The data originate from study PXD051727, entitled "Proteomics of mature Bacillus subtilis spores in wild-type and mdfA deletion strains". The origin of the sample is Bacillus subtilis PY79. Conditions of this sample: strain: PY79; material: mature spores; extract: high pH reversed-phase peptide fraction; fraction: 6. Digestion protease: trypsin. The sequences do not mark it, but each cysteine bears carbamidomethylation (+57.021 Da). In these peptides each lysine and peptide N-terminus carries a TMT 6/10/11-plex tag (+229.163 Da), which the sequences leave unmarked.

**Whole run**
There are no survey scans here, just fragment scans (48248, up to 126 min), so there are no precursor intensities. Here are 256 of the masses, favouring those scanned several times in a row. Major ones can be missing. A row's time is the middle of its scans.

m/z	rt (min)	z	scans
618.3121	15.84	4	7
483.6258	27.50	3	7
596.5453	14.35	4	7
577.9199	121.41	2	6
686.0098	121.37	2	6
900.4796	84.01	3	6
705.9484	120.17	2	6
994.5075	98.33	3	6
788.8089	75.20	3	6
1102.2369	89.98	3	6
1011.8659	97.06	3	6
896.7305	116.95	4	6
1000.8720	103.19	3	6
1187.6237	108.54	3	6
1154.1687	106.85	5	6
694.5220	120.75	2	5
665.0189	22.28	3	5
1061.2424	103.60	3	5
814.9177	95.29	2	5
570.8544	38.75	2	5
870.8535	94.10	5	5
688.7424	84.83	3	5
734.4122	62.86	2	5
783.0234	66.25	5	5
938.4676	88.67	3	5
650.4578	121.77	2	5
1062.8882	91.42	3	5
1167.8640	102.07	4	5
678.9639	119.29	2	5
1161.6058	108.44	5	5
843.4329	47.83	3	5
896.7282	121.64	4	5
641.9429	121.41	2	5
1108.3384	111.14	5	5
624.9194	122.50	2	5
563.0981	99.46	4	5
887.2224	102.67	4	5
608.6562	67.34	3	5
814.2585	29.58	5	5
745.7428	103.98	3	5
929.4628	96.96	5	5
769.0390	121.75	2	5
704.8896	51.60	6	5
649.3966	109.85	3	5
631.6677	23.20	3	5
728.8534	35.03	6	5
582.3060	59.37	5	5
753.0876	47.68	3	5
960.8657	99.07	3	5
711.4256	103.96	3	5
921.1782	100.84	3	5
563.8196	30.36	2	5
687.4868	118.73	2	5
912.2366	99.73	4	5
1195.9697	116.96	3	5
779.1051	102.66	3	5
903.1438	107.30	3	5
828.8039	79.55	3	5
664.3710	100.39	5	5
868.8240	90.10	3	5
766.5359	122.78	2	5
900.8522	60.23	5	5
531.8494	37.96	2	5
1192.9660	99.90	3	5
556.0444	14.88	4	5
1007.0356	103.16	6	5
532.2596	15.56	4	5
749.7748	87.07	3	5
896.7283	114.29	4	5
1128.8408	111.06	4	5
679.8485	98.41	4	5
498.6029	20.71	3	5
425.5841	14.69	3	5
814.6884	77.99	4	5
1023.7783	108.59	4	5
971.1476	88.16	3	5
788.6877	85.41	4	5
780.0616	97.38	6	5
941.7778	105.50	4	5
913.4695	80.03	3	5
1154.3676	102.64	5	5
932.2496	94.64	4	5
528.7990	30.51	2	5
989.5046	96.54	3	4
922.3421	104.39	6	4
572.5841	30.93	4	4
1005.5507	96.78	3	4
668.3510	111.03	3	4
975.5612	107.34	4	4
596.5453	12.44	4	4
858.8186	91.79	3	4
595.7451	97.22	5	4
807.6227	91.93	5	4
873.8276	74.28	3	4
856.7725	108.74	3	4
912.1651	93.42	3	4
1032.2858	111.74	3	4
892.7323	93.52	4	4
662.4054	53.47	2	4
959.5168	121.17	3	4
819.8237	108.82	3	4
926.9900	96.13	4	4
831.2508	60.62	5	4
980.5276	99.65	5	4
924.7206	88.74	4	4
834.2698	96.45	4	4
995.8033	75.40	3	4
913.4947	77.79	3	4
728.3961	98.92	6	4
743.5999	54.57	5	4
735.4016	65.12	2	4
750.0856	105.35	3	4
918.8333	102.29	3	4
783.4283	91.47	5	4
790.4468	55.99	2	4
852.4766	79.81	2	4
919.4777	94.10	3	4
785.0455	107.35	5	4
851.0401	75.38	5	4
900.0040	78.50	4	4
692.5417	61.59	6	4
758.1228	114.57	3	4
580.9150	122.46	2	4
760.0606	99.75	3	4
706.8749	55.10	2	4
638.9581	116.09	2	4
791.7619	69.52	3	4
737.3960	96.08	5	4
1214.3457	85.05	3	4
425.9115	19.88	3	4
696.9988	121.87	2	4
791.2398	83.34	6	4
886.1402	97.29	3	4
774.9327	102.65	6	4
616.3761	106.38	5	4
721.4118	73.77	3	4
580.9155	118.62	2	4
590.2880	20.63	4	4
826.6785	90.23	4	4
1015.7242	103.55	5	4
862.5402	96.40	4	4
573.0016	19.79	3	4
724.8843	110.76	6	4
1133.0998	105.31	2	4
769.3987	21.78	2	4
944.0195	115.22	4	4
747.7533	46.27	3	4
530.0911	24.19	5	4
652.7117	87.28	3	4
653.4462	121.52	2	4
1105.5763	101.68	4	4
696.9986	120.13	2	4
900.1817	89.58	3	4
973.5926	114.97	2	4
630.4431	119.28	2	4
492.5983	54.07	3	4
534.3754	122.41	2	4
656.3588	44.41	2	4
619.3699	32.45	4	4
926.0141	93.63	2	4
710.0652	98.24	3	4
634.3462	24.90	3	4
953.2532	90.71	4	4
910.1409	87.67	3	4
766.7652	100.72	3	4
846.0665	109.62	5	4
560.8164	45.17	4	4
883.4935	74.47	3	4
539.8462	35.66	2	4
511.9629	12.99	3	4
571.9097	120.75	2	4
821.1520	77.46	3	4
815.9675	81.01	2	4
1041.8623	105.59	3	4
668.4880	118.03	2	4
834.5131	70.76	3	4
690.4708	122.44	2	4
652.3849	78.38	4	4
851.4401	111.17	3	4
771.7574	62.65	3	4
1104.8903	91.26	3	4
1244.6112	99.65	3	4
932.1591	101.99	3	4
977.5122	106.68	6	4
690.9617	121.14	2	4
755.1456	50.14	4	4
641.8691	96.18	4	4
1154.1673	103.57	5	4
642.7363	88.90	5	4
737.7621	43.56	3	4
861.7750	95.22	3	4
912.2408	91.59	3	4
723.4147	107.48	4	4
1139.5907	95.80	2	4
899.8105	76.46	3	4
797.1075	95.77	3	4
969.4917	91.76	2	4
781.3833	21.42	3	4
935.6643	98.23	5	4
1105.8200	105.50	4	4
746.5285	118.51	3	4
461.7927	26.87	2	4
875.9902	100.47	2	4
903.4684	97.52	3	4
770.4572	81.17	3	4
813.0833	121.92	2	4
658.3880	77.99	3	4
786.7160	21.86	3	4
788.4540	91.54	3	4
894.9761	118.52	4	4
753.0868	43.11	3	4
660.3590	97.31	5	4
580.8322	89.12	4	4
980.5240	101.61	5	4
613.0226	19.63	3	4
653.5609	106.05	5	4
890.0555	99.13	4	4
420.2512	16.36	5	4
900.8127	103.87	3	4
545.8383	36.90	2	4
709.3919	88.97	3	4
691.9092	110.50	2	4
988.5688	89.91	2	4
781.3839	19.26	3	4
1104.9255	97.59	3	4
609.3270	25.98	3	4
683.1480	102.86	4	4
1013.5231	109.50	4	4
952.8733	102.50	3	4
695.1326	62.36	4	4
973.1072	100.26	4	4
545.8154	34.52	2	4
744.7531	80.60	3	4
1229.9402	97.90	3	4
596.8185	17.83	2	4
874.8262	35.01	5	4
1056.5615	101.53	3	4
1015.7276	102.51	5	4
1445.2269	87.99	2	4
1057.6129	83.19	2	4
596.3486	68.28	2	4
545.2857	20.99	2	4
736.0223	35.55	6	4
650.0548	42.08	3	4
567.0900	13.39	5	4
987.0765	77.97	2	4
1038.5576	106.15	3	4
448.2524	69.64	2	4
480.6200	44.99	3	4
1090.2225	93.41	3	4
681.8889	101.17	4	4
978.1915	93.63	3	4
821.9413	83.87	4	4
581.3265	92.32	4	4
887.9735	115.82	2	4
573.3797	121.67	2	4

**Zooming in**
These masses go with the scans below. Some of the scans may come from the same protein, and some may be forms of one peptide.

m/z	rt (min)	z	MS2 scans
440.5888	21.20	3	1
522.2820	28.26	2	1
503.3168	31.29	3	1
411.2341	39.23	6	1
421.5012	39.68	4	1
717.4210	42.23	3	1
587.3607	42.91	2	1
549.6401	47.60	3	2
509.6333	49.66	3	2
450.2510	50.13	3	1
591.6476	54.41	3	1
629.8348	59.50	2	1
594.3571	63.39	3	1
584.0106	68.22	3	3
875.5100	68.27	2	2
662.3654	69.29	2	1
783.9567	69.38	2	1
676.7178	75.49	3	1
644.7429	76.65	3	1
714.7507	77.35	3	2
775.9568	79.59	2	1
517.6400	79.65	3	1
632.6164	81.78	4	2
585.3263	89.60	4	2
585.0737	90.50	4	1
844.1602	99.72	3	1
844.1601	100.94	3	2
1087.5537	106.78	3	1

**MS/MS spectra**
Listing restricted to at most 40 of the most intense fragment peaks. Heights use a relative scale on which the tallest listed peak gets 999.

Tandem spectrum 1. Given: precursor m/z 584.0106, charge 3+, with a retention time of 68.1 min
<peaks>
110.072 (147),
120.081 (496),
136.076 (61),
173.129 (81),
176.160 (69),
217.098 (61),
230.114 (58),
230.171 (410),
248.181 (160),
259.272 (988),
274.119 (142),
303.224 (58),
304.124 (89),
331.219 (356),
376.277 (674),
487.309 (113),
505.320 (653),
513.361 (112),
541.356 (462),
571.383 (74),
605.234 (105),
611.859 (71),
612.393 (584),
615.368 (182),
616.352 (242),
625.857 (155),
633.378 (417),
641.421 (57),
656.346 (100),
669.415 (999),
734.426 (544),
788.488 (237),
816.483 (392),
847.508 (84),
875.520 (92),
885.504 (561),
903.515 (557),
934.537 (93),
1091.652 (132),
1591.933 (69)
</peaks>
Labelled peaks:
ion	m/z
F immonium	120.081
TQ internal	230.114
cleaved tag	230.171
a1	303.224
b1	331.219
y1	376.277
y2-18	487.309
y2	505.320
a3	513.361
b3	541.356
b4	612.393
y3-18	615.368
y3-17	616.352
y3	633.378
a5	641.421
b5	669.415
y4	734.426
a6	788.488
b6	816.483
y5	847.508
a7	875.520
b7-18	885.504
b7	903.515
y6	934.537
Candidate: TPIAGFSLTQEK (prob. 99%)
Source protein: Probable acyl-CoA dehydrogenase (fadE, O32176)

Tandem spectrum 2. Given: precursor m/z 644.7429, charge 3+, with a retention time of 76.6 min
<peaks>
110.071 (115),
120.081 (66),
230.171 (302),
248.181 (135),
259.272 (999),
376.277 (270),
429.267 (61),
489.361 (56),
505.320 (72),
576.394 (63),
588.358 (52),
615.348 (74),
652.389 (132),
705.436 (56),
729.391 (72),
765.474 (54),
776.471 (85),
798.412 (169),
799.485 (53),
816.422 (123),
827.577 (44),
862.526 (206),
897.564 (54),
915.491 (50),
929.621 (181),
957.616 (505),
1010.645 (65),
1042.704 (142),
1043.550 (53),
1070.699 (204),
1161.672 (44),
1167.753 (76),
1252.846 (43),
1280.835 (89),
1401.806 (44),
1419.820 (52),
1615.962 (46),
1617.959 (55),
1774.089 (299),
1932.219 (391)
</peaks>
Labelled peaks:
ion	m/z
F immonium	120.081
cleaved tag	230.171
y1	376.277
y2	505.320
y3	652.389
y4	765.474
y5	862.526
a5	929.621
b5	957.616
a6	1042.704
b6	1070.699
y8	1161.672
b7	1167.753
a8	1252.846
b8	1280.835
precursor	1932.219
Candidate: ALKGELPLFEK (prob. 99%)
Source protein: Probable acyl-CoA dehydrogenase (fadE, O32176)

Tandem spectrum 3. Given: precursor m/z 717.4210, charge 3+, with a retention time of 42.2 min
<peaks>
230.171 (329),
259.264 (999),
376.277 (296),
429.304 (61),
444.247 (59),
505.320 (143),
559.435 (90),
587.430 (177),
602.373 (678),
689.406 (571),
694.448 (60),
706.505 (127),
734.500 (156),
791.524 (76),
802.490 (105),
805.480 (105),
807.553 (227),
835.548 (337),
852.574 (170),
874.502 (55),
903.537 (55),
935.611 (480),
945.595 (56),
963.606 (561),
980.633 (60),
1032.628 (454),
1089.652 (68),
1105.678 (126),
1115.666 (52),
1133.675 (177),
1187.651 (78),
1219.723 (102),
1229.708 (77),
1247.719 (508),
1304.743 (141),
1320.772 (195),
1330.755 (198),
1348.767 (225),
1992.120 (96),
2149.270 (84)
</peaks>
Labelled peaks: no ion series assigned
Candidate: no peptide assigned

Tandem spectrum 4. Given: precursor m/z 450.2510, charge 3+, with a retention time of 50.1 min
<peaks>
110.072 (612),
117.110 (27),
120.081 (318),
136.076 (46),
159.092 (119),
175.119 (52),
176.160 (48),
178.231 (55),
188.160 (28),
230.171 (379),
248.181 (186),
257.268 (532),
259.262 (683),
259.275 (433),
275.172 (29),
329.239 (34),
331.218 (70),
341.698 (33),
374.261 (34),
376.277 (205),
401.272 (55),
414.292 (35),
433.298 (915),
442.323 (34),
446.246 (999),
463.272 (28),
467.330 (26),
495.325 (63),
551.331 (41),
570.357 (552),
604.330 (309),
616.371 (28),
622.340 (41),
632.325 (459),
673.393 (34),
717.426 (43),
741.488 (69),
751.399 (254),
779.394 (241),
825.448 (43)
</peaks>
Labelled peaks:
ion	m/z
H immonium	110.072
F immonium	120.081
W immonium	159.092
cleaved tag	230.171
b1	331.218
y1	376.277
y2	433.298
b2	446.246
y3	570.357
a3	604.330
b3	632.325
y4	717.426
a4	751.399
b4	779.394
Candidate: TDWFHGK (prob. 99%)
Source protein: Uncharacterized protein YppC (yppC, P39791)

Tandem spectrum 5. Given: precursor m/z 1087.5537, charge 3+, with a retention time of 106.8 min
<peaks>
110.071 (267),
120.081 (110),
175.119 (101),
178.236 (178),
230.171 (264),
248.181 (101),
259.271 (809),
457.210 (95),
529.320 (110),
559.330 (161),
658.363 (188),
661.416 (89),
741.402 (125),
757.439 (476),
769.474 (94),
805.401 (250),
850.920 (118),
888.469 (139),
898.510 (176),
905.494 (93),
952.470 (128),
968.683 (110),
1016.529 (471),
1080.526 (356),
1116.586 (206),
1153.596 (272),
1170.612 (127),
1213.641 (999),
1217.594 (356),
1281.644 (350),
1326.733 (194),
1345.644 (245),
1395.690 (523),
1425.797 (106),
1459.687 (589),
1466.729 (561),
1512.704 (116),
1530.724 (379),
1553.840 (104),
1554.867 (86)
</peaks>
Labelled peaks:
ion	m/z
H immonium	110.071
F immonium	120.081
y1	175.119
cleaved tag	230.171
PPFD internal	457.210
b3	529.320
b4	658.363
b5-64	741.402
y6-64	757.439
b5	805.401
b13(2+)	850.920
b6-64	888.469
b6	952.470
b7-64	1016.529
b7	1080.526
y9-64	1116.586
y10-64	1213.641
b8	1217.594
b9-64	1281.644
y11-64	1326.733
b9	1345.644
b10-64	1395.690
y12-64	1425.797
b10	1459.687
b11-64	1466.729
b11-18	1512.704
b11	1530.724
Candidate: LGEEM(+15.99)FQHQNAIGAVLPPFDSWLLM(+15.99)R (prob. 90%)
Source protein: Cystathionine gamma-synthase/O-acetylhomoserine (thiol)-lyase (metI, O31631)

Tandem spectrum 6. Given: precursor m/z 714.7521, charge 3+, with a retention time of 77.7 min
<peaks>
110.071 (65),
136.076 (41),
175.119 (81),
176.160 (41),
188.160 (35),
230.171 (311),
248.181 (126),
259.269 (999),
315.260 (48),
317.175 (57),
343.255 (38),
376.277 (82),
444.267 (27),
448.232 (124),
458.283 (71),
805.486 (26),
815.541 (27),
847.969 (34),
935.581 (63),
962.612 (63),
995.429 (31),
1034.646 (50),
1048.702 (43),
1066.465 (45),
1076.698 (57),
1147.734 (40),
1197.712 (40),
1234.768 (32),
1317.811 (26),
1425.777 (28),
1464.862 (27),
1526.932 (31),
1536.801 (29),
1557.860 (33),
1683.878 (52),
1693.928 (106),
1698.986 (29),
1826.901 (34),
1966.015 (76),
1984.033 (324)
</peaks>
Labelled peaks:
ion	m/z
cleaved tag	230.171
y1	376.277
b2	444.267
y6	935.581
b9	1425.777
y9	1526.932
y11	1698.986
Candidate: VDGDKFSAFIVEK (prob. 90%)
Source protein: Probable acyl-CoA dehydrogenase (fadE, O32176)

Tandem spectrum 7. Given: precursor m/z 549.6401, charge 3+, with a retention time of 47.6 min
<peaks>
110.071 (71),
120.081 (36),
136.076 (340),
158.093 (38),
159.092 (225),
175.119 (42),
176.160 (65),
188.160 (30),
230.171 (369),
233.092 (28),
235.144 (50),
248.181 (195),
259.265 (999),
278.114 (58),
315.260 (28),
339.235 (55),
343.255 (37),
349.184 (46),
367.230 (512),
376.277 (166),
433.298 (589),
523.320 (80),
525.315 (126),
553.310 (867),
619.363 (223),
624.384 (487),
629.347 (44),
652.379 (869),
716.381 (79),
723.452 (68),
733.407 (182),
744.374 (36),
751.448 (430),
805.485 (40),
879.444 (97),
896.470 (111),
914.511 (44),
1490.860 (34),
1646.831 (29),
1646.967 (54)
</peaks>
Labelled peaks:
ion	m/z
H immonium	110.071
Y immonium	136.076
W immonium	159.092
cleaved tag	230.171
YN internal	278.114
a1	339.235
b1	367.230
y1	376.277
y2	433.298
a2	525.315
b2	553.310
y4	619.363
a3	624.384
b3	652.379
y5-17	716.381
a4	723.452
y5	733.407
b4	751.448
y6-17	879.444
y6	896.470
b5	914.511
Candidate: HWVVYNADGK (prob. 99%)
Source protein: Aldose 1-epimerase (galM, P39840)

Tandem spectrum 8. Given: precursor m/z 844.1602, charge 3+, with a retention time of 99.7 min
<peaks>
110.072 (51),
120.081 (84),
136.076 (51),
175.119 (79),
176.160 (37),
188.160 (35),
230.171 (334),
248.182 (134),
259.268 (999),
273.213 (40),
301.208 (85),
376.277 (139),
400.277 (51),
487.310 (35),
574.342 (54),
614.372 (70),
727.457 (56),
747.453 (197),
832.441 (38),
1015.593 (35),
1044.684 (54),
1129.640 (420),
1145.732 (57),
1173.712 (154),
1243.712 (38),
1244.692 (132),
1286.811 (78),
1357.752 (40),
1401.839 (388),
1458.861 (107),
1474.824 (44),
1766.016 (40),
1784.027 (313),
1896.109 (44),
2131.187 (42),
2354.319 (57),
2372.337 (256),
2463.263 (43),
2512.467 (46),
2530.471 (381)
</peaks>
Labelled peaks:
ion	m/z
F immonium	120.081
y1	175.119
cleaved tag	230.171
a1	273.213
b1	301.208
b2	400.277
b3	487.310
b4	574.342
y6	747.453
b6	1044.684
y10	1129.640
b8	1286.811
y12	1357.752
b9	1401.839
b10	1458.861
b13-18	1766.016
b13	1784.027
y17	2131.187
precursor	2530.471
Candidate: AVSSLKEIDGPIDIVNVFR (prob. 99%)
Source protein: Uncharacterized protein YneT (yneT, Q45065)

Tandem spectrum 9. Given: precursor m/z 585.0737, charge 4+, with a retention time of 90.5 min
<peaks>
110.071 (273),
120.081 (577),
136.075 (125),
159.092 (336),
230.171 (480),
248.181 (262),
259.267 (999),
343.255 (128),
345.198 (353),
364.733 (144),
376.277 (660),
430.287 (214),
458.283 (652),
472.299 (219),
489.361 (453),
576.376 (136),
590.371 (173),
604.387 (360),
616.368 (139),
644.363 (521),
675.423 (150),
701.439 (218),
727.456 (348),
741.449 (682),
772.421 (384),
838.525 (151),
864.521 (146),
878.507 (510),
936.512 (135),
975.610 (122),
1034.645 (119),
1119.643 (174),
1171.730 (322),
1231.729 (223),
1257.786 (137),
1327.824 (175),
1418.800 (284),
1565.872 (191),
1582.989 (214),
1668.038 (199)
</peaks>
Labelled peaks:
ion	m/z
H immonium	110.071
F immonium	120.081
W immonium	159.092
cleaved tag	230.171
b1	345.198
y1	376.277
a2	430.287
b2	458.283
y2	489.361
y3	604.387
a3	616.368
b3	644.363
y4	741.449
b4	772.421
y5	878.507
y7	1119.643
y10	1418.800
y11	1565.872
Candidate: DIWQFGELLQHHDLK (prob. 99%)
Source protein: Uncharacterized protein YgxA (ygxA, Q04385)

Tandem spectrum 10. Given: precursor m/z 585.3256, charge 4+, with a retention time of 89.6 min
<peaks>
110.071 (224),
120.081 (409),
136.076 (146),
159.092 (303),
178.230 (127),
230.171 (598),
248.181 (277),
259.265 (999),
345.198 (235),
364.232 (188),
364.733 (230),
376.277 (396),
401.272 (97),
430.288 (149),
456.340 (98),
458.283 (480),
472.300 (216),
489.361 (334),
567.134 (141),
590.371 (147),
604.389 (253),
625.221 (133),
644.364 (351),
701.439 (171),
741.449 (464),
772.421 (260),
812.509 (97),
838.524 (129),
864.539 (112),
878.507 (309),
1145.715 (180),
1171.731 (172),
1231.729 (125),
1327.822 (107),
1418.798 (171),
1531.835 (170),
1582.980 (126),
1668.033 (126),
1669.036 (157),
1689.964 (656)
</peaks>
Labelled peaks:
ion	m/z
H immonium	110.071
F immonium	120.081
W immonium	159.092
cleaved tag	230.171
b1	345.198
y1	376.277
a2	430.288
b2	458.283
y2	489.361
y3	604.389
b3	644.364
y4	741.449
b4	772.421
y5	878.507
y10	1418.798
Candidate: DIWQFGELLQHHDLK at M+1 (prob. 99%)
Source protein: Uncharacterized protein YgxA (ygxA, Q04385)

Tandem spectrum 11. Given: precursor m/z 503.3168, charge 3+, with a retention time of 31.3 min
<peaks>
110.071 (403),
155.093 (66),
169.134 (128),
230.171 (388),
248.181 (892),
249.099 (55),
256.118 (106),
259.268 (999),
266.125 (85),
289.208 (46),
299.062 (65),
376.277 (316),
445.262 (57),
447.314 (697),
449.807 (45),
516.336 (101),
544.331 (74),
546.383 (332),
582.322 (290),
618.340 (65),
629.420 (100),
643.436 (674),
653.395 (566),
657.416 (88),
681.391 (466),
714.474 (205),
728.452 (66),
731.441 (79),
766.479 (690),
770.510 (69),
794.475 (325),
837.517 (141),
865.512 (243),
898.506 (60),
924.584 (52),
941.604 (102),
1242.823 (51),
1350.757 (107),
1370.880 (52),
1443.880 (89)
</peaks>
Labelled peaks:
ion	m/z
H immonium	110.071
cleaved tag	230.171
y1	376.277
y2	447.314
y3	546.383
b3	582.322
y4	643.436
a4	653.395
b4	681.391
y5	714.474
a5	766.479
b5	794.475
a6	837.517
b6	865.512
Candidate: HQSVIAPVAK (prob. 99%)
Source protein: 3-dehydroquinate dehydratase (yqhS, P54517)

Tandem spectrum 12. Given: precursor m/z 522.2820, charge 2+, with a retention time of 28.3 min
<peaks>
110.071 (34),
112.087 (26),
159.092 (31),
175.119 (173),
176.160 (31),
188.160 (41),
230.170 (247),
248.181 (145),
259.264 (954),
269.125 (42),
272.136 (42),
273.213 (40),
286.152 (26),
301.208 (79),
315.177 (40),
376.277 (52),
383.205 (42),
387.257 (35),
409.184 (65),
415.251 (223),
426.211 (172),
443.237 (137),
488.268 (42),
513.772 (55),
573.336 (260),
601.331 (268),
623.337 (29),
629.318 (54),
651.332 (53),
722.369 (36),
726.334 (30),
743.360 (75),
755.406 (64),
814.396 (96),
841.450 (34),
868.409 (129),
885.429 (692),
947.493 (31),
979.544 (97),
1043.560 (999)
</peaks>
Labelled peaks:
ion	m/z
R-17 immonium	112.087
W immonium	159.092
y1	175.119
cleaved tag	230.170
PGN internal	269.125
y2-17	272.136
a1	273.213
b1	301.208
a2	387.257
b2	415.251
y4-17	426.211
y4	443.237
precursor-17(2+)	513.772
a3	573.336
b3	601.331
y5	629.318
y6-17	726.334
y6	743.360
b5	755.406
precursor	1043.560
Candidate: ANWPGNR (prob. 99%)
Source protein: Uncharacterized protein YmaD (ymaD, O31790)

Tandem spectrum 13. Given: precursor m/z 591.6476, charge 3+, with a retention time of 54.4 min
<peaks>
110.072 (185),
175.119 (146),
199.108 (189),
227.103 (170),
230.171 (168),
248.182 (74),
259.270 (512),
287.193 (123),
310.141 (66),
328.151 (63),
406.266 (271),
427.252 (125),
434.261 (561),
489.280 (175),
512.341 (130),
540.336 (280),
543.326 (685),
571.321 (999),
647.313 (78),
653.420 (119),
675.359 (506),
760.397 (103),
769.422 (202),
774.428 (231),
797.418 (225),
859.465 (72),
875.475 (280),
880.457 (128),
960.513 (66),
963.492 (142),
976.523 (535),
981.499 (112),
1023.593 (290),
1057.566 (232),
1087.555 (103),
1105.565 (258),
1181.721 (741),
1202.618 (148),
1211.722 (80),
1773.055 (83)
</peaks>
Labelled peaks:
ion	m/z
H immonium	110.072
y1	175.119
PE-28 internal	199.108
PE internal	227.103
cleaved tag	230.171
b1	287.193
PET-18 internal	310.141
PET internal	328.151
a2	406.266
b2	434.261
y4	489.280
a3	543.326
b3	571.321
y5	675.359
a5	769.422
y6	774.428
b5	797.418
y7	875.475
b6-18	880.457
y8	976.523
b7-18	981.499
y9-18	1087.555
y9	1105.565
y10	1202.618
Candidate: GFHPETTVWSQVR (prob. 99%)
Source protein: Uncharacterized protein YgxA (ygxA, Q04385)

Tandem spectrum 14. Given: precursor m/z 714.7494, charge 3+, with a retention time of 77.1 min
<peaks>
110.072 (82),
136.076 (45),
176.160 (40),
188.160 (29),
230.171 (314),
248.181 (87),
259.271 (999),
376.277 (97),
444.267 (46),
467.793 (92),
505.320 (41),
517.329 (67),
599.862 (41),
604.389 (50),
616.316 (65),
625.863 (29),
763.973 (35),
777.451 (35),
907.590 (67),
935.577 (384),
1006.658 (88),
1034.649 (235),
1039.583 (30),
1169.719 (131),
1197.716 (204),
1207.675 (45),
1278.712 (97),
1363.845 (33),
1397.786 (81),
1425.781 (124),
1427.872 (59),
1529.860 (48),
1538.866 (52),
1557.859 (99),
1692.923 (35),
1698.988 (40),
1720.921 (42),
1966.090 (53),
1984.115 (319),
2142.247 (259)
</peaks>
Same precursor as scan 6. The peaks in common include scan 6's b2, b9, y1, y6 and y11.
Labelled peaks:
ion	m/z
cleaved tag	230.171
y1	376.277
b2	444.267
y2	505.320
y3	604.389
b4	616.316
y9(2+)	763.973
y6	935.577
b7	1207.675
b8	1278.712
a9	1397.786
b9	1425.781
b10	1538.866
y11	1698.988
precursor	2142.247
Candidate: VDGDKFSAFIVEK (prob. 99%)
Source protein: Probable acyl-CoA dehydrogenase (fadE, O32176)

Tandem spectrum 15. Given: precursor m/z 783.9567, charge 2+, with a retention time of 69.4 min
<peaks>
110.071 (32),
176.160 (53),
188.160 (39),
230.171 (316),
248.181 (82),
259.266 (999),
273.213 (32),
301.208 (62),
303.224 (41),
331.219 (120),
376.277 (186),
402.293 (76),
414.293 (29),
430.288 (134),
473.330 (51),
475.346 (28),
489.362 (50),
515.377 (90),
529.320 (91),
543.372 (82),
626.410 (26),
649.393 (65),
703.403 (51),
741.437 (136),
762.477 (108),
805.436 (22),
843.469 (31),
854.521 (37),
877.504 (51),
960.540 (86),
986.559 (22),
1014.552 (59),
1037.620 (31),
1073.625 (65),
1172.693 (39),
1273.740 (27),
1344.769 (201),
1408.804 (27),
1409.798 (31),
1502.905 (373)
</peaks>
Labelled peaks:
ion	m/z
cleaved tag	230.171
a1	303.224
b1	331.219
y1	376.277
a2	402.293
b2	430.288
y2	489.362
a3	515.377
b3	543.372
b4-64	626.410
y3	649.393
b5-64	741.437
y4	762.477
b5	805.436
b6-64	854.521
y5	877.504
y6-64	960.540
b7-64	1014.552
y7-64	1073.625
y8-64	1172.693
Candidate: TVIM(+15.99)DLCIK (prob. 99%)
Source protein: Uncharacterized protein YneT (yneT, Q45065)

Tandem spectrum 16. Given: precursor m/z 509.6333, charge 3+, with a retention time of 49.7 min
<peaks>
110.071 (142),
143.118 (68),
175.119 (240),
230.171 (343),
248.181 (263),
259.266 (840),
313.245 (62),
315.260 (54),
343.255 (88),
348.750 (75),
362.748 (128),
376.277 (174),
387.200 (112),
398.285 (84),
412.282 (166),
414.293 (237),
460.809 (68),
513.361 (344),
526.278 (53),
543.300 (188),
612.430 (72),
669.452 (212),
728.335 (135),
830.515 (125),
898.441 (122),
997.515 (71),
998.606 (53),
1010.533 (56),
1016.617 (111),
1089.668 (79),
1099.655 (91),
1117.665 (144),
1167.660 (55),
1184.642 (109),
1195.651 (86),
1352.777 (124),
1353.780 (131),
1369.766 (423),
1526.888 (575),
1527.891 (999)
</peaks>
Labelled peaks:
ion	m/z
y1	175.119
cleaved tag	230.171
a1	315.260
b1	343.255
y3	387.200
b2	414.293
b3	513.361
y4-17	526.278
y4	543.300
b4	612.430
b5	669.452
y6-17	728.335
y8-17	898.441
y9-17	997.515
y11	1184.642
b11	1352.777
b11 13C	1353.780
precursor	1526.888
precursor 13C	1527.891
Candidate: IAVVGLSDRPDR (prob. 99%)
Source protein: Uncharacterized protein YneT (yneT, Q45065)

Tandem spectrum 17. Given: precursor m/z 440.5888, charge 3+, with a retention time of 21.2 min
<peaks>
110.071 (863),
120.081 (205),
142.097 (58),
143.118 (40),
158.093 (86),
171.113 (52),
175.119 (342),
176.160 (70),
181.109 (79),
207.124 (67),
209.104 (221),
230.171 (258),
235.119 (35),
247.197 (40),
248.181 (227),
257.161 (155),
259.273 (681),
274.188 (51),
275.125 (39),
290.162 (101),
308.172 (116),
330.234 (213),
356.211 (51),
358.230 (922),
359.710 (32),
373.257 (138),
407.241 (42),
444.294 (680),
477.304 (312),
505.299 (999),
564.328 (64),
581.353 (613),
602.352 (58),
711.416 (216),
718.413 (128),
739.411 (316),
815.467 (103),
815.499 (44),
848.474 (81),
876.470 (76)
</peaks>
Labelled peaks:
ion	m/z
H immonium	110.071
F immonium	120.081
AV-28 internal	143.118
y1-17	158.093
AV internal	171.113
y1	175.119
HA-28 internal	181.109
PH-28 internal	207.124
HA internal	209.104
cleaved tag	230.171
PH internal	235.119
y2-17	257.161
y2	274.188
HH internal	275.125
HAV internal	308.172
a1	330.234
b1	358.230
y6(2+)	359.710
y3	373.257
HAVV internal	407.241
y4	444.294
a2	477.304
b2	505.299
y5-17	564.328
y5	581.353
b3	602.352
a4	711.416
y6	718.413
b4	739.411
y7	815.467
a5	848.474
b5	876.470
Candidate: QFPHHAVVR (prob. 99%)
Source protein: Aldose 1-epimerase (galM, P39840)

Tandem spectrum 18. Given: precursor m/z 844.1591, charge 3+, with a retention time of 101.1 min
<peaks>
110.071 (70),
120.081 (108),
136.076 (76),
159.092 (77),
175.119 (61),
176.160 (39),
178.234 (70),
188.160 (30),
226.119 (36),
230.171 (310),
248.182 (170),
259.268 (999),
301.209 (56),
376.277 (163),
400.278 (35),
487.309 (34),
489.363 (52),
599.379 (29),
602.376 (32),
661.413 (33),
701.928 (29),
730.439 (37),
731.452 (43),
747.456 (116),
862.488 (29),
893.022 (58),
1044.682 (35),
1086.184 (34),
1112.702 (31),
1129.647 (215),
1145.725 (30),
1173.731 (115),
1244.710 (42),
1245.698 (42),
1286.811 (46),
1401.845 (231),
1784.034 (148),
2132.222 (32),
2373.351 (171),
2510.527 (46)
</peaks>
The same precursor as scan 8. The peaks in common include that scan's b3, b6, b8, b9, b13, y1, y6 and y10.
Labelled peaks:
ion	m/z
F immonium	120.081
y1	175.119
cleaved tag	230.171
b1	301.209
b2	400.278
b3	487.309
y6-17	730.439
y6	747.456
y7	862.488
b6	1044.682
y10	1129.647
b7	1173.731
b8	1286.811
b9	1401.845
b13	1784.034
Candidate: AVSSLKEIDGPIDIVNVFR (prob. 99%)
Source protein: Uncharacterized protein YneT (yneT, Q45065)

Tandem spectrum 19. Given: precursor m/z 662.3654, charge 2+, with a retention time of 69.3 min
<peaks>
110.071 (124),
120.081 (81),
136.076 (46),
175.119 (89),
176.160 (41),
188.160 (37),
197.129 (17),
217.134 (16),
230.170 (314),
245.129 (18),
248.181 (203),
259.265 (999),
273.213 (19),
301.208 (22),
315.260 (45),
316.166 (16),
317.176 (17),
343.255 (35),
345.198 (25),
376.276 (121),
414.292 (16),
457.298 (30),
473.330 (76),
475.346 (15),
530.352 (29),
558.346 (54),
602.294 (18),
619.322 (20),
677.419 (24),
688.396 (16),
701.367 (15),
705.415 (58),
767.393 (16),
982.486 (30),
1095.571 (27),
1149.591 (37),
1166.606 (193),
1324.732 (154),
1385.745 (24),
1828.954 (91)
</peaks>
Labelled peaks:
ion	m/z
F immonium	120.081
y1	175.119
cleaved tag	230.170
a1	315.260
b1	343.255
b2	457.298
a3	530.352
b3	558.346
y5-17	602.294
y5	619.322
a4	677.419
b4	705.415
Candidate: LNTFPFAER (prob. 90%)
Source protein: Uncharacterized protein YgxA (ygxA, Q04385)

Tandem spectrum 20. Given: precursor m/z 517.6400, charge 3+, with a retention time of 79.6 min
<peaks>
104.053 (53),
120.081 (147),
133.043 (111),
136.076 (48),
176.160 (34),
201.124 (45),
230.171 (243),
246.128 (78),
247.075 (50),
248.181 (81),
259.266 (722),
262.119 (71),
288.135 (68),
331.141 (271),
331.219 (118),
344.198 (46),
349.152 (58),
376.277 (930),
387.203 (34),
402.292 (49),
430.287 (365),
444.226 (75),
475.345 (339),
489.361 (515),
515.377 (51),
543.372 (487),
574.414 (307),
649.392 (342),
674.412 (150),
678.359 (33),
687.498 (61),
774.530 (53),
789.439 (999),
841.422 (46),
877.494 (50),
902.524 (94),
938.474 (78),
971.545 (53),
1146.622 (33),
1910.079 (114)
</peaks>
Relative to scan 15, the neutral mass is about 16.00 Da lighter. Recurring here: that scan's b1, b2, b3, y1, y2 and y3. Shifted by that mass: that scan's b5 to 789.439.
Labelled peaks:
ion	m/z
M immonium	104.053
C(cam) immonium	133.043
cleaved tag	230.171
MD internal	247.075
b1	331.219
y1	376.277
a2	402.292
b2	430.287
y2	489.361
a3	515.377
b3	543.372
y3	649.392
b4	674.412
b5	789.439
b6	902.524
Candidate: TVIMDLCIK (prob. 99%)
Source protein: Uncharacterized protein YneT (yneT, Q45065)

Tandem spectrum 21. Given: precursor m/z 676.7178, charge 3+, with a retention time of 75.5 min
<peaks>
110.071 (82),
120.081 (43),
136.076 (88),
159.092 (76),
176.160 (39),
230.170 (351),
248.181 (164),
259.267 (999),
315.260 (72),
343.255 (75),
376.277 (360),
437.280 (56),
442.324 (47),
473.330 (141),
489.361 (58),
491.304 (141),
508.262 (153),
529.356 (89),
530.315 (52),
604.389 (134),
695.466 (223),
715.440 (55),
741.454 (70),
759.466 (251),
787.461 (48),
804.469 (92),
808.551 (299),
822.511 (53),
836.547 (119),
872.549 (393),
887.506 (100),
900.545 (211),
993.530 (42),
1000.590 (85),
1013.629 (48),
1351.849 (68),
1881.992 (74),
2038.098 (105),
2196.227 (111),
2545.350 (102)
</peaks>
Labelled peaks:
ion	m/z
F immonium	120.081
Y immonium	136.076
cleaved tag	230.170
a1	315.260
b1	343.255
y1	376.277
y2	473.330
y6	872.549
b6	993.530
Candidate: LIQM(+15.99)FDYAQTVPK (prob. 90%)
Source protein: Uncharacterized protein YceG (yceG, O34809)

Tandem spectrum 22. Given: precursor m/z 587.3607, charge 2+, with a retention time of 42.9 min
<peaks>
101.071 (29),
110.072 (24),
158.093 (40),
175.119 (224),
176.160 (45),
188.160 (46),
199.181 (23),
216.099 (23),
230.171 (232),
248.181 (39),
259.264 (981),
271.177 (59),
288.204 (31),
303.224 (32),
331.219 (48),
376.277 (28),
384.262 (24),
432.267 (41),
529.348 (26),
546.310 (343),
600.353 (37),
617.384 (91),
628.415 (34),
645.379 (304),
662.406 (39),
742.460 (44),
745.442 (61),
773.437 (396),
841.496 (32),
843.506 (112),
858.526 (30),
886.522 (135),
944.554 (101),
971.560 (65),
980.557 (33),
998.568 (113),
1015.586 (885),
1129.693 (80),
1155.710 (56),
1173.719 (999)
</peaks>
Labelled peaks:
ion	m/z
Q immonium	101.071
y1-17	158.093
y1	175.119
cleaved tag	230.171
y2-17	271.177
y2	288.204
a1	303.224
b1	331.219
y3-17	384.262
b2	432.267
y4	529.348
b3	546.310
a4	617.384
y5	628.415
b4	645.379
y6	742.460
a5	745.442
b5	773.437
y7	843.506
a6	858.526
b6	886.522
precursor	1173.719
Candidate: TTNVQLLR (prob. 99%)
Source protein: Aldose 1-epimerase (galM, P39840)

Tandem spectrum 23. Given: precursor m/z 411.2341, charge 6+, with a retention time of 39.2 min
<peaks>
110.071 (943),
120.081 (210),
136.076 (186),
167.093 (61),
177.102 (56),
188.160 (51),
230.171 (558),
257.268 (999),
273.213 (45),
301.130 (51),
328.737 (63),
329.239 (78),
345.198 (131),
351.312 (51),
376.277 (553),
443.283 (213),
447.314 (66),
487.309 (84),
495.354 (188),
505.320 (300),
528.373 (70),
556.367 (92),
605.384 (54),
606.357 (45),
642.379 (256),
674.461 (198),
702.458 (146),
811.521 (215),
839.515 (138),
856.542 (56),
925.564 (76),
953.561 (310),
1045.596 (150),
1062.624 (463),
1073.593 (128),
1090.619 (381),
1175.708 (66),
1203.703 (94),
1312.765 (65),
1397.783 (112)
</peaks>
Labelled peaks:
ion	m/z
H immonium	110.071
F immonium	120.081
Y immonium	136.076
cleaved tag	230.171
YH internal	301.130
b1	345.198
y1	376.277
y2-18	487.309
y2	505.320
y3	642.379
a2	674.461
b2	702.458
a3	811.521
b3	839.515
a4	925.564
b4	953.561
a5	1062.624
b5-17	1073.593
b5	1090.619
a6	1175.708
b6	1203.703
b8	1397.783
Candidate: DKHNHLHGFLYHEK (prob. 99%)
Source protein: Aldose 1-epimerase (galM, P39840)

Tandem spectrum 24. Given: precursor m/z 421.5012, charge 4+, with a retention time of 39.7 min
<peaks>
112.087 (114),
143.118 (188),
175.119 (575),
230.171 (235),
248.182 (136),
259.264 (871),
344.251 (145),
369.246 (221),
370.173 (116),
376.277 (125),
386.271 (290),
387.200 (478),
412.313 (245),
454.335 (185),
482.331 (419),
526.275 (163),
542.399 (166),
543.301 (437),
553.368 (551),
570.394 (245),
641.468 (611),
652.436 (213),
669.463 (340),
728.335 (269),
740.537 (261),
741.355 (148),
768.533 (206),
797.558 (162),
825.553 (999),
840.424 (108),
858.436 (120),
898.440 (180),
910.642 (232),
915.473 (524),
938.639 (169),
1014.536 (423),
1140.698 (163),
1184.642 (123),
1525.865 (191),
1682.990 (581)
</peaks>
Relative to scan 16, this peptide measures about 156.10 Da heavier. Recurring here: that scan's y1, y3, y4 and y11. Moved by the same mass: that scan's b2 to 570.394 (b3 here), b3 to 669.463 (b4 here), b4 to 768.533 (b5 here), b5 to 825.553 (b6 here).
Labelled peaks:
ion	m/z
R-17 immonium	112.087
y1	175.119
cleaved tag	230.171
y3-17	370.173
b1	386.271
y3	387.200
b2-17	482.331
y4-17	526.275
a3	542.399
y4	543.301
b3-17	553.368
b3	570.394
a4	641.468
b4-17	652.436
b4	669.463
y6-17	728.335
a5	740.537
b5	768.533
a6	797.558
b6	825.553
y8-17	898.440
a7	910.642
y8	915.473
b7	938.639
y9	1014.536
b9	1140.698
y11	1184.642
precursor	1682.990
Candidate: RIAVVGLSDRPDR (prob. 99%)
Source protein: Uncharacterized protein YneT (yneT, Q45065)

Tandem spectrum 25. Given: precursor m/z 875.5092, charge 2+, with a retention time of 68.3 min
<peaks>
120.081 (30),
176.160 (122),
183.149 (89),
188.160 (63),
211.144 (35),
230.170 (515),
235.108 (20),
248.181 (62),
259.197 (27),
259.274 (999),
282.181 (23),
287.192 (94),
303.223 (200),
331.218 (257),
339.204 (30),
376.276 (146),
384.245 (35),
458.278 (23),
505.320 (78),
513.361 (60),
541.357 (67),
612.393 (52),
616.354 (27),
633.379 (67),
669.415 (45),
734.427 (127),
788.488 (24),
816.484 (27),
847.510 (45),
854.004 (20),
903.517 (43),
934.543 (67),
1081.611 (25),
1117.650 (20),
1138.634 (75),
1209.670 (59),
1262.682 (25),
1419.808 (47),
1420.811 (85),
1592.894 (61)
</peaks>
The same neutral mass as scan 1, in a different charge state and at about the same time. Shared peaks include that scan's b6, b7, y1, y2, y3, y4, y5 and y6.
Labelled peaks:
ion	m/z
F immonium	120.081
cleaved tag	230.170
PIA internal	282.181
a1	303.223
b1	331.218
PIAG internal	339.204
y1	376.276
y2	505.320
a3	513.361
b3	541.357
b4	612.393
y3-17	616.354
y3	633.379
b5	669.415
y4	734.427
a6	788.488
b6	816.484
y5	847.510
b7	903.517
y6	934.543
y7	1081.611
b9	1117.650
y8	1138.634
y9	1209.670
y11	1419.808
Candidate: TPIAGFSLTQEK (prob. 99%)
Source protein: Probable acyl-CoA dehydrogenase (fadE, O32176)

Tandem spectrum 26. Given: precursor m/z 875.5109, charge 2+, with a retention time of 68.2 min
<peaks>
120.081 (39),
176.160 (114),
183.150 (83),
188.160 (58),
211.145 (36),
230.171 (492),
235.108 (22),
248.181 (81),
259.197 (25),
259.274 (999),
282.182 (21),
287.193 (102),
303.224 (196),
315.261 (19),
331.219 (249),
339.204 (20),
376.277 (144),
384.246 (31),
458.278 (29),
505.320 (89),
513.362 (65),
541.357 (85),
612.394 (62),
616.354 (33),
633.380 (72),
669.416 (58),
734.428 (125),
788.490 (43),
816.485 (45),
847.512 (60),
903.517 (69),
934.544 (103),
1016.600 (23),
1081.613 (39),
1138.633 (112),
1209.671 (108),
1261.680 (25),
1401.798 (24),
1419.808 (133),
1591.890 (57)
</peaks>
The same neutral mass as scan 1, in a different charge state and at about the same time. Recurring here: scan 1's b6, b7, y1, y2, y3, y4, y5 and y6.
Labelled peaks:
ion	m/z
F immonium	120.081
PI-28 internal	183.150
PI internal	211.145
cleaved tag	230.171
FS internal	235.108
PIA internal	282.182
a1	303.224
b1	331.219
PIAG internal	339.204
y1	376.277
y2	505.320
a3	513.362
b3	541.357
b4	612.394
y3-17	616.354
y3	633.380
b5	669.416
y4	734.428
a6	788.490
b6	816.485
y5	847.512
b7	903.517
y6	934.544
b8	1016.600
y7	1081.613
y8	1138.633
y9	1209.671
y11-18	1401.798
y11	1419.808
Candidate: TPIAGFSLTQEK (prob. 99%)
Source protein: Probable acyl-CoA dehydrogenase (fadE, O32176)

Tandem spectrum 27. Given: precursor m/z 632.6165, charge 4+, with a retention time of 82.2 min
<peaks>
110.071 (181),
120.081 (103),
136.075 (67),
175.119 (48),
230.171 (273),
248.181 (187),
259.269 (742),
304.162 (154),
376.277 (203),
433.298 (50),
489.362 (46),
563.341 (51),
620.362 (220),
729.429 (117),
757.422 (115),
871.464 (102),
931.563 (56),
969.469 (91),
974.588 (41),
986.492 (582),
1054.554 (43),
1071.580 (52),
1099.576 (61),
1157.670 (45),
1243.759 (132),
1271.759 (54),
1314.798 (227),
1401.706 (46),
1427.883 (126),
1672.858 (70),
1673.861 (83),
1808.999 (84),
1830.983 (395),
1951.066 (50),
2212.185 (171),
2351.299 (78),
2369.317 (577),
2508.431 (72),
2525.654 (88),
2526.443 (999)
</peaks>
Labelled peaks:
ion	m/z
H immonium	110.071
Y immonium	136.075
y1	175.119
cleaved tag	230.171
y2	304.162
b3	563.341
b4	620.362
a5	729.429
b5	757.422
b6	871.464
b7-17	969.469
y6	974.588
b7	986.492
a8	1071.580
b8	1099.576
y9	1243.759
y10	1314.798
y11	1427.883
precursor	2526.443
Candidate: YLGGHNDLLAGLVVVKDER at M+1 (prob. 99%)
Source protein: Cystathionine gamma-synthase/O-acetylhomoserine (thiol)-lyase (metI, O31631)

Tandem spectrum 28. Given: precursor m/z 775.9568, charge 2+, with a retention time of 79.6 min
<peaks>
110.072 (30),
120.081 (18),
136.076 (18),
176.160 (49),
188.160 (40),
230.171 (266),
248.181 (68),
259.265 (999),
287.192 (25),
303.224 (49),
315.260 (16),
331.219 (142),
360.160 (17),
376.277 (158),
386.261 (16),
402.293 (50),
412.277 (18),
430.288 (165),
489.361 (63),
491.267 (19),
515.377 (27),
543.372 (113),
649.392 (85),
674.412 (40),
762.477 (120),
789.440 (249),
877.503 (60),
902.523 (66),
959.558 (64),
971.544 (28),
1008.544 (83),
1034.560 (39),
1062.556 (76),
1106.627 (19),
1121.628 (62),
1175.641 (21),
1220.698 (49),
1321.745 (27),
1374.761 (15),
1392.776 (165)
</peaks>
Same neutral mass as scan 20, at another charge and at about the same time. Shared peaks include that scan's b2, b3, b4, b5, b6, y1, y2 and y3.
Labelled peaks:
ion	m/z
cleaved tag	230.171
a1	303.224
b1	331.219
IMD internal	360.160
y1	376.277
a2	402.293
b2-18	412.277
b2	430.288
y2	489.361
a3	515.377
b3	543.372
y3	649.392
b4	674.412
y4	762.477
b5	789.440
y5	877.503
b6	902.523
y6	1008.544
a7	1034.560
b7	1062.556
y7	1121.628
b8	1175.641
y8	1220.698
Candidate: TVIMDLCIK (prob. 99%)
Source protein: Uncharacterized protein YneT (yneT, Q45065)

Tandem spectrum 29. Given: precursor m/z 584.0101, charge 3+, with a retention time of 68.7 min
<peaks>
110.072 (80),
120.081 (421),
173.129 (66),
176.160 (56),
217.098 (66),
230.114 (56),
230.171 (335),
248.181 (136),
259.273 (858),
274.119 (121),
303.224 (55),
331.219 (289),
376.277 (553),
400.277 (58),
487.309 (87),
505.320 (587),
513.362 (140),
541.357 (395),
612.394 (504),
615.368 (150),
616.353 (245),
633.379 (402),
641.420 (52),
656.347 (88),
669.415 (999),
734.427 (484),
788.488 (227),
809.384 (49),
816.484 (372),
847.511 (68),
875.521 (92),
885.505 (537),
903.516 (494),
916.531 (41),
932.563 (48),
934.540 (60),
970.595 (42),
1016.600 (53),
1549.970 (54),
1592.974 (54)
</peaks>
The same neutral mass as scan 26, at another charge and at about the same time. The peaks in common include that scan's b7, b8, y1, y2, y3, y4, y5 and y6.
Labelled peaks:
ion	m/z
F immonium	120.081
TQ internal	230.114
cleaved tag	230.171
a1	303.224
b1	331.219
y1	376.277
a2	400.277
y2-18	487.309
y2	505.320
a3	513.362
b3	541.357
b4	612.394
y3-18	615.368
y3-17	616.353
y3	633.379
a5	641.420
b5	669.415
y4	734.427
a6	788.488
b6	816.484
y5	847.511
a7	875.521
b7-18	885.505
b7	903.516
y6-18	916.531
y6	934.540
b8	1016.600
Candidate: TPIAGFSLTQEK (prob. 99%)
Source protein: Probable acyl-CoA dehydrogenase (fadE, O32176)

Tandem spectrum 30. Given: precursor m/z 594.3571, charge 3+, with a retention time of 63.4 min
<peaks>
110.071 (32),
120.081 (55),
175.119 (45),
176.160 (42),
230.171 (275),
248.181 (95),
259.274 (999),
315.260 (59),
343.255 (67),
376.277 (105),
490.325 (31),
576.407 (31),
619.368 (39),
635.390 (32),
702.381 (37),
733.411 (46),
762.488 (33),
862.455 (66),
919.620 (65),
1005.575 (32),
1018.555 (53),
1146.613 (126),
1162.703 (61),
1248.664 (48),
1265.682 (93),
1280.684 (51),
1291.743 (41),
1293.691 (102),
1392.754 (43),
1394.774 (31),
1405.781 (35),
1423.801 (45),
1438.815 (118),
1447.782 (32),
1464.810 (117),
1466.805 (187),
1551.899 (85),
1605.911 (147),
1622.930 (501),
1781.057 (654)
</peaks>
Labelled peaks:
ion	m/z
F immonium	120.081
cleaved tag	230.171
a1	315.260
b1	343.255
y1	376.277
b2	490.325
b3	619.368
b4	733.411
b5	862.455
y3	919.620
y5	1162.703
y6	1291.743
y7	1438.815
precursor	1781.057
Candidate: LFENEWKK (prob. 99%)
Source protein: Cystathionine gamma-synthase/O-acetylhomoserine (thiol)-lyase (metI, O31631)

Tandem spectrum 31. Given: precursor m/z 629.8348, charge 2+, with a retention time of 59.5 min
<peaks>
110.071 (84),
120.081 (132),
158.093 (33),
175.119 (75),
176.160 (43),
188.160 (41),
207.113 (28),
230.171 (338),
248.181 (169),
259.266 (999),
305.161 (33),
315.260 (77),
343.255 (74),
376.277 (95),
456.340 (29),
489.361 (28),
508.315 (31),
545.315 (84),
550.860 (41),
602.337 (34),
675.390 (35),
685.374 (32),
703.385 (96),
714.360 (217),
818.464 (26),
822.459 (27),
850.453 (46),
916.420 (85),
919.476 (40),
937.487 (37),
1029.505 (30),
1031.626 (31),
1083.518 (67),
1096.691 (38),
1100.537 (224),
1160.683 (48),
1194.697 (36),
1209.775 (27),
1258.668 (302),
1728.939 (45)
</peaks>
Labelled peaks:
ion	m/z
F immonium	120.081
y1-17	158.093
y1	175.119
cleaved tag	230.171
y2-17	305.161
a1	315.260
b1	343.255
b3	545.315
b4	602.337
a5	675.390
b5-18	685.374
b5	703.385
y6	714.360
a6	822.459
b6	850.453
y8	916.420
b7-18	919.476
b7	937.487
precursor	1258.668
Candidate: ISDGTFSFR (prob. 99%)
Source protein: Aldose 1-epimerase (galM, P39840)

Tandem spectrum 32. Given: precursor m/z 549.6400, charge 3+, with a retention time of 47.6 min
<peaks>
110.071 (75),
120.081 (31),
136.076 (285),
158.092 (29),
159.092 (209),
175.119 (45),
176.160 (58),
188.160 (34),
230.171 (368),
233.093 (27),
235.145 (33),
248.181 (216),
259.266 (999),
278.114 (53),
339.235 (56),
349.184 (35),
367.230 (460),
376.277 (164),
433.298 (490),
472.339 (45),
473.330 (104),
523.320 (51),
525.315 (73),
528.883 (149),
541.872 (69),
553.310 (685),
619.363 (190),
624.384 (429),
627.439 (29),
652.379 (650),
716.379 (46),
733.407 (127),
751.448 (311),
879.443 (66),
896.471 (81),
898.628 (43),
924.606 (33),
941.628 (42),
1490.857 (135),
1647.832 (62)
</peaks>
The same precursor as scan 7 and at about the same time. Recurring here: scan 7's b2, b3, b4, y1, y2, y4, y5 and y6.
Labelled peaks:
ion	m/z
H immonium	110.071
Y immonium	136.076
W immonium	159.092
cleaved tag	230.171
YN internal	278.114
a1	339.235
b1	367.230
y1	376.277
y2	433.298
a2	525.315
b2	553.310
y4	619.363
a3	624.384
b3	652.379
y5-17	716.379
y5	733.407
b4	751.448
y6-17	879.443
y6	896.471
Candidate: HWVVYNADGK (prob. 99%)
Source protein: Aldose 1-epimerase (galM, P39840)

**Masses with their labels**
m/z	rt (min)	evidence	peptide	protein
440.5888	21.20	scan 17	QFPHHAVVR	galM
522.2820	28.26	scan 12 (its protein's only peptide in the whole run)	ANWPGNR	ymaD (rests on one peptide)
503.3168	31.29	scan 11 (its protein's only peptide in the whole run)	HQSVIAPVAK	yqhS (rests on one peptide)
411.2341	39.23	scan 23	DKHNHLHGFLYHEK	galM
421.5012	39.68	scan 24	RIAVVGLSDRPDR	yneT
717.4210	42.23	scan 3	unassigned	-
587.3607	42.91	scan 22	TTNVQLLR	galM
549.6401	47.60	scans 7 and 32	HWVVYNADGK	galM
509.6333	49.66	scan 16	IAVVGLSDRPDR	yneT
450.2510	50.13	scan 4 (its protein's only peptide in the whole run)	TDWFHGK	yppC (rests on one peptide)
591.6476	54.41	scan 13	GFHPETTVWSQVR	ygxA
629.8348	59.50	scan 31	ISDGTFSFR	galM
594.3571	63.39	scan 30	LFENEWKK	metI
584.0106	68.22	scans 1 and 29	TPIAGFSLTQEK	fadE
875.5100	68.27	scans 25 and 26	TPIAGFSLTQEK	fadE
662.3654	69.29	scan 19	LNTFPFAER	ygxA
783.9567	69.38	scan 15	TVIM(+15.99)DLCIK	yneT
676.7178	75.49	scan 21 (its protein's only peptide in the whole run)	LIQM(+15.99)FDYAQTVPK	yceG (rests on one peptide)
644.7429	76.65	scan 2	ALKGELPLFEK	fadE
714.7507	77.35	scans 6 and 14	VDGDKFSAFIVEK	fadE
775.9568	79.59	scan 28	TVIMDLCIK	yneT
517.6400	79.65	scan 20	TVIMDLCIK	yneT
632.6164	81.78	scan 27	YLGGHNDLLAGLVVVKDER at M+1	metI
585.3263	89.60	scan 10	DIWQFGELLQHHDLK at M+1	ygxA
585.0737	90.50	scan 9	DIWQFGELLQHHDLK	ygxA
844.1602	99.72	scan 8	AVSSLKEIDGPIDIVNVFR	yneT
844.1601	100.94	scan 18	AVSSLKEIDGPIDIVNVFR	yneT
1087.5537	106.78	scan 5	LGEEM(+15.99)FQHQNAIGAVLPPFDSWLLM(+15.99)R	metI

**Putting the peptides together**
- Scans 1, 2, 6, 14, 25, 26 and 29: 3 peptides of Probable acyl-CoA dehydrogenase (fadE, O32176). These scans cover residues 199-211, 296-307 and 423-433 of its 594 residues.
- Scans 5, 27 and 30: 3 peptides of Cystathionine gamma-synthase/O-acetylhomoserine (thiol)-lyase (metI, O31631). These scans cover residues 106-113 and 198-242 of its 373 residues.
- Scans 7, 17, 22, 23, 31 and 32: 5 peptides of Aldose 1-epimerase (galM, P39840). These scans cover residues 42-49, 75-83, 95-108, 138-146 and 267-276 of its 325 residues.
- Scans 8, 15, 16, 18, 20, 24 and 28: 4 peptides of Uncharacterized protein YneT (yneT, Q45065). These scans cover residues 18-30, 61-79 and 120-128 of its 135 residues.
- Scans 9, 10, 13 and 19: 3 peptides of Uncharacterized protein YgxA (ygxA, Q04385). These scans cover residues 110-118, 168-180 and 234-248 of its 294 residues.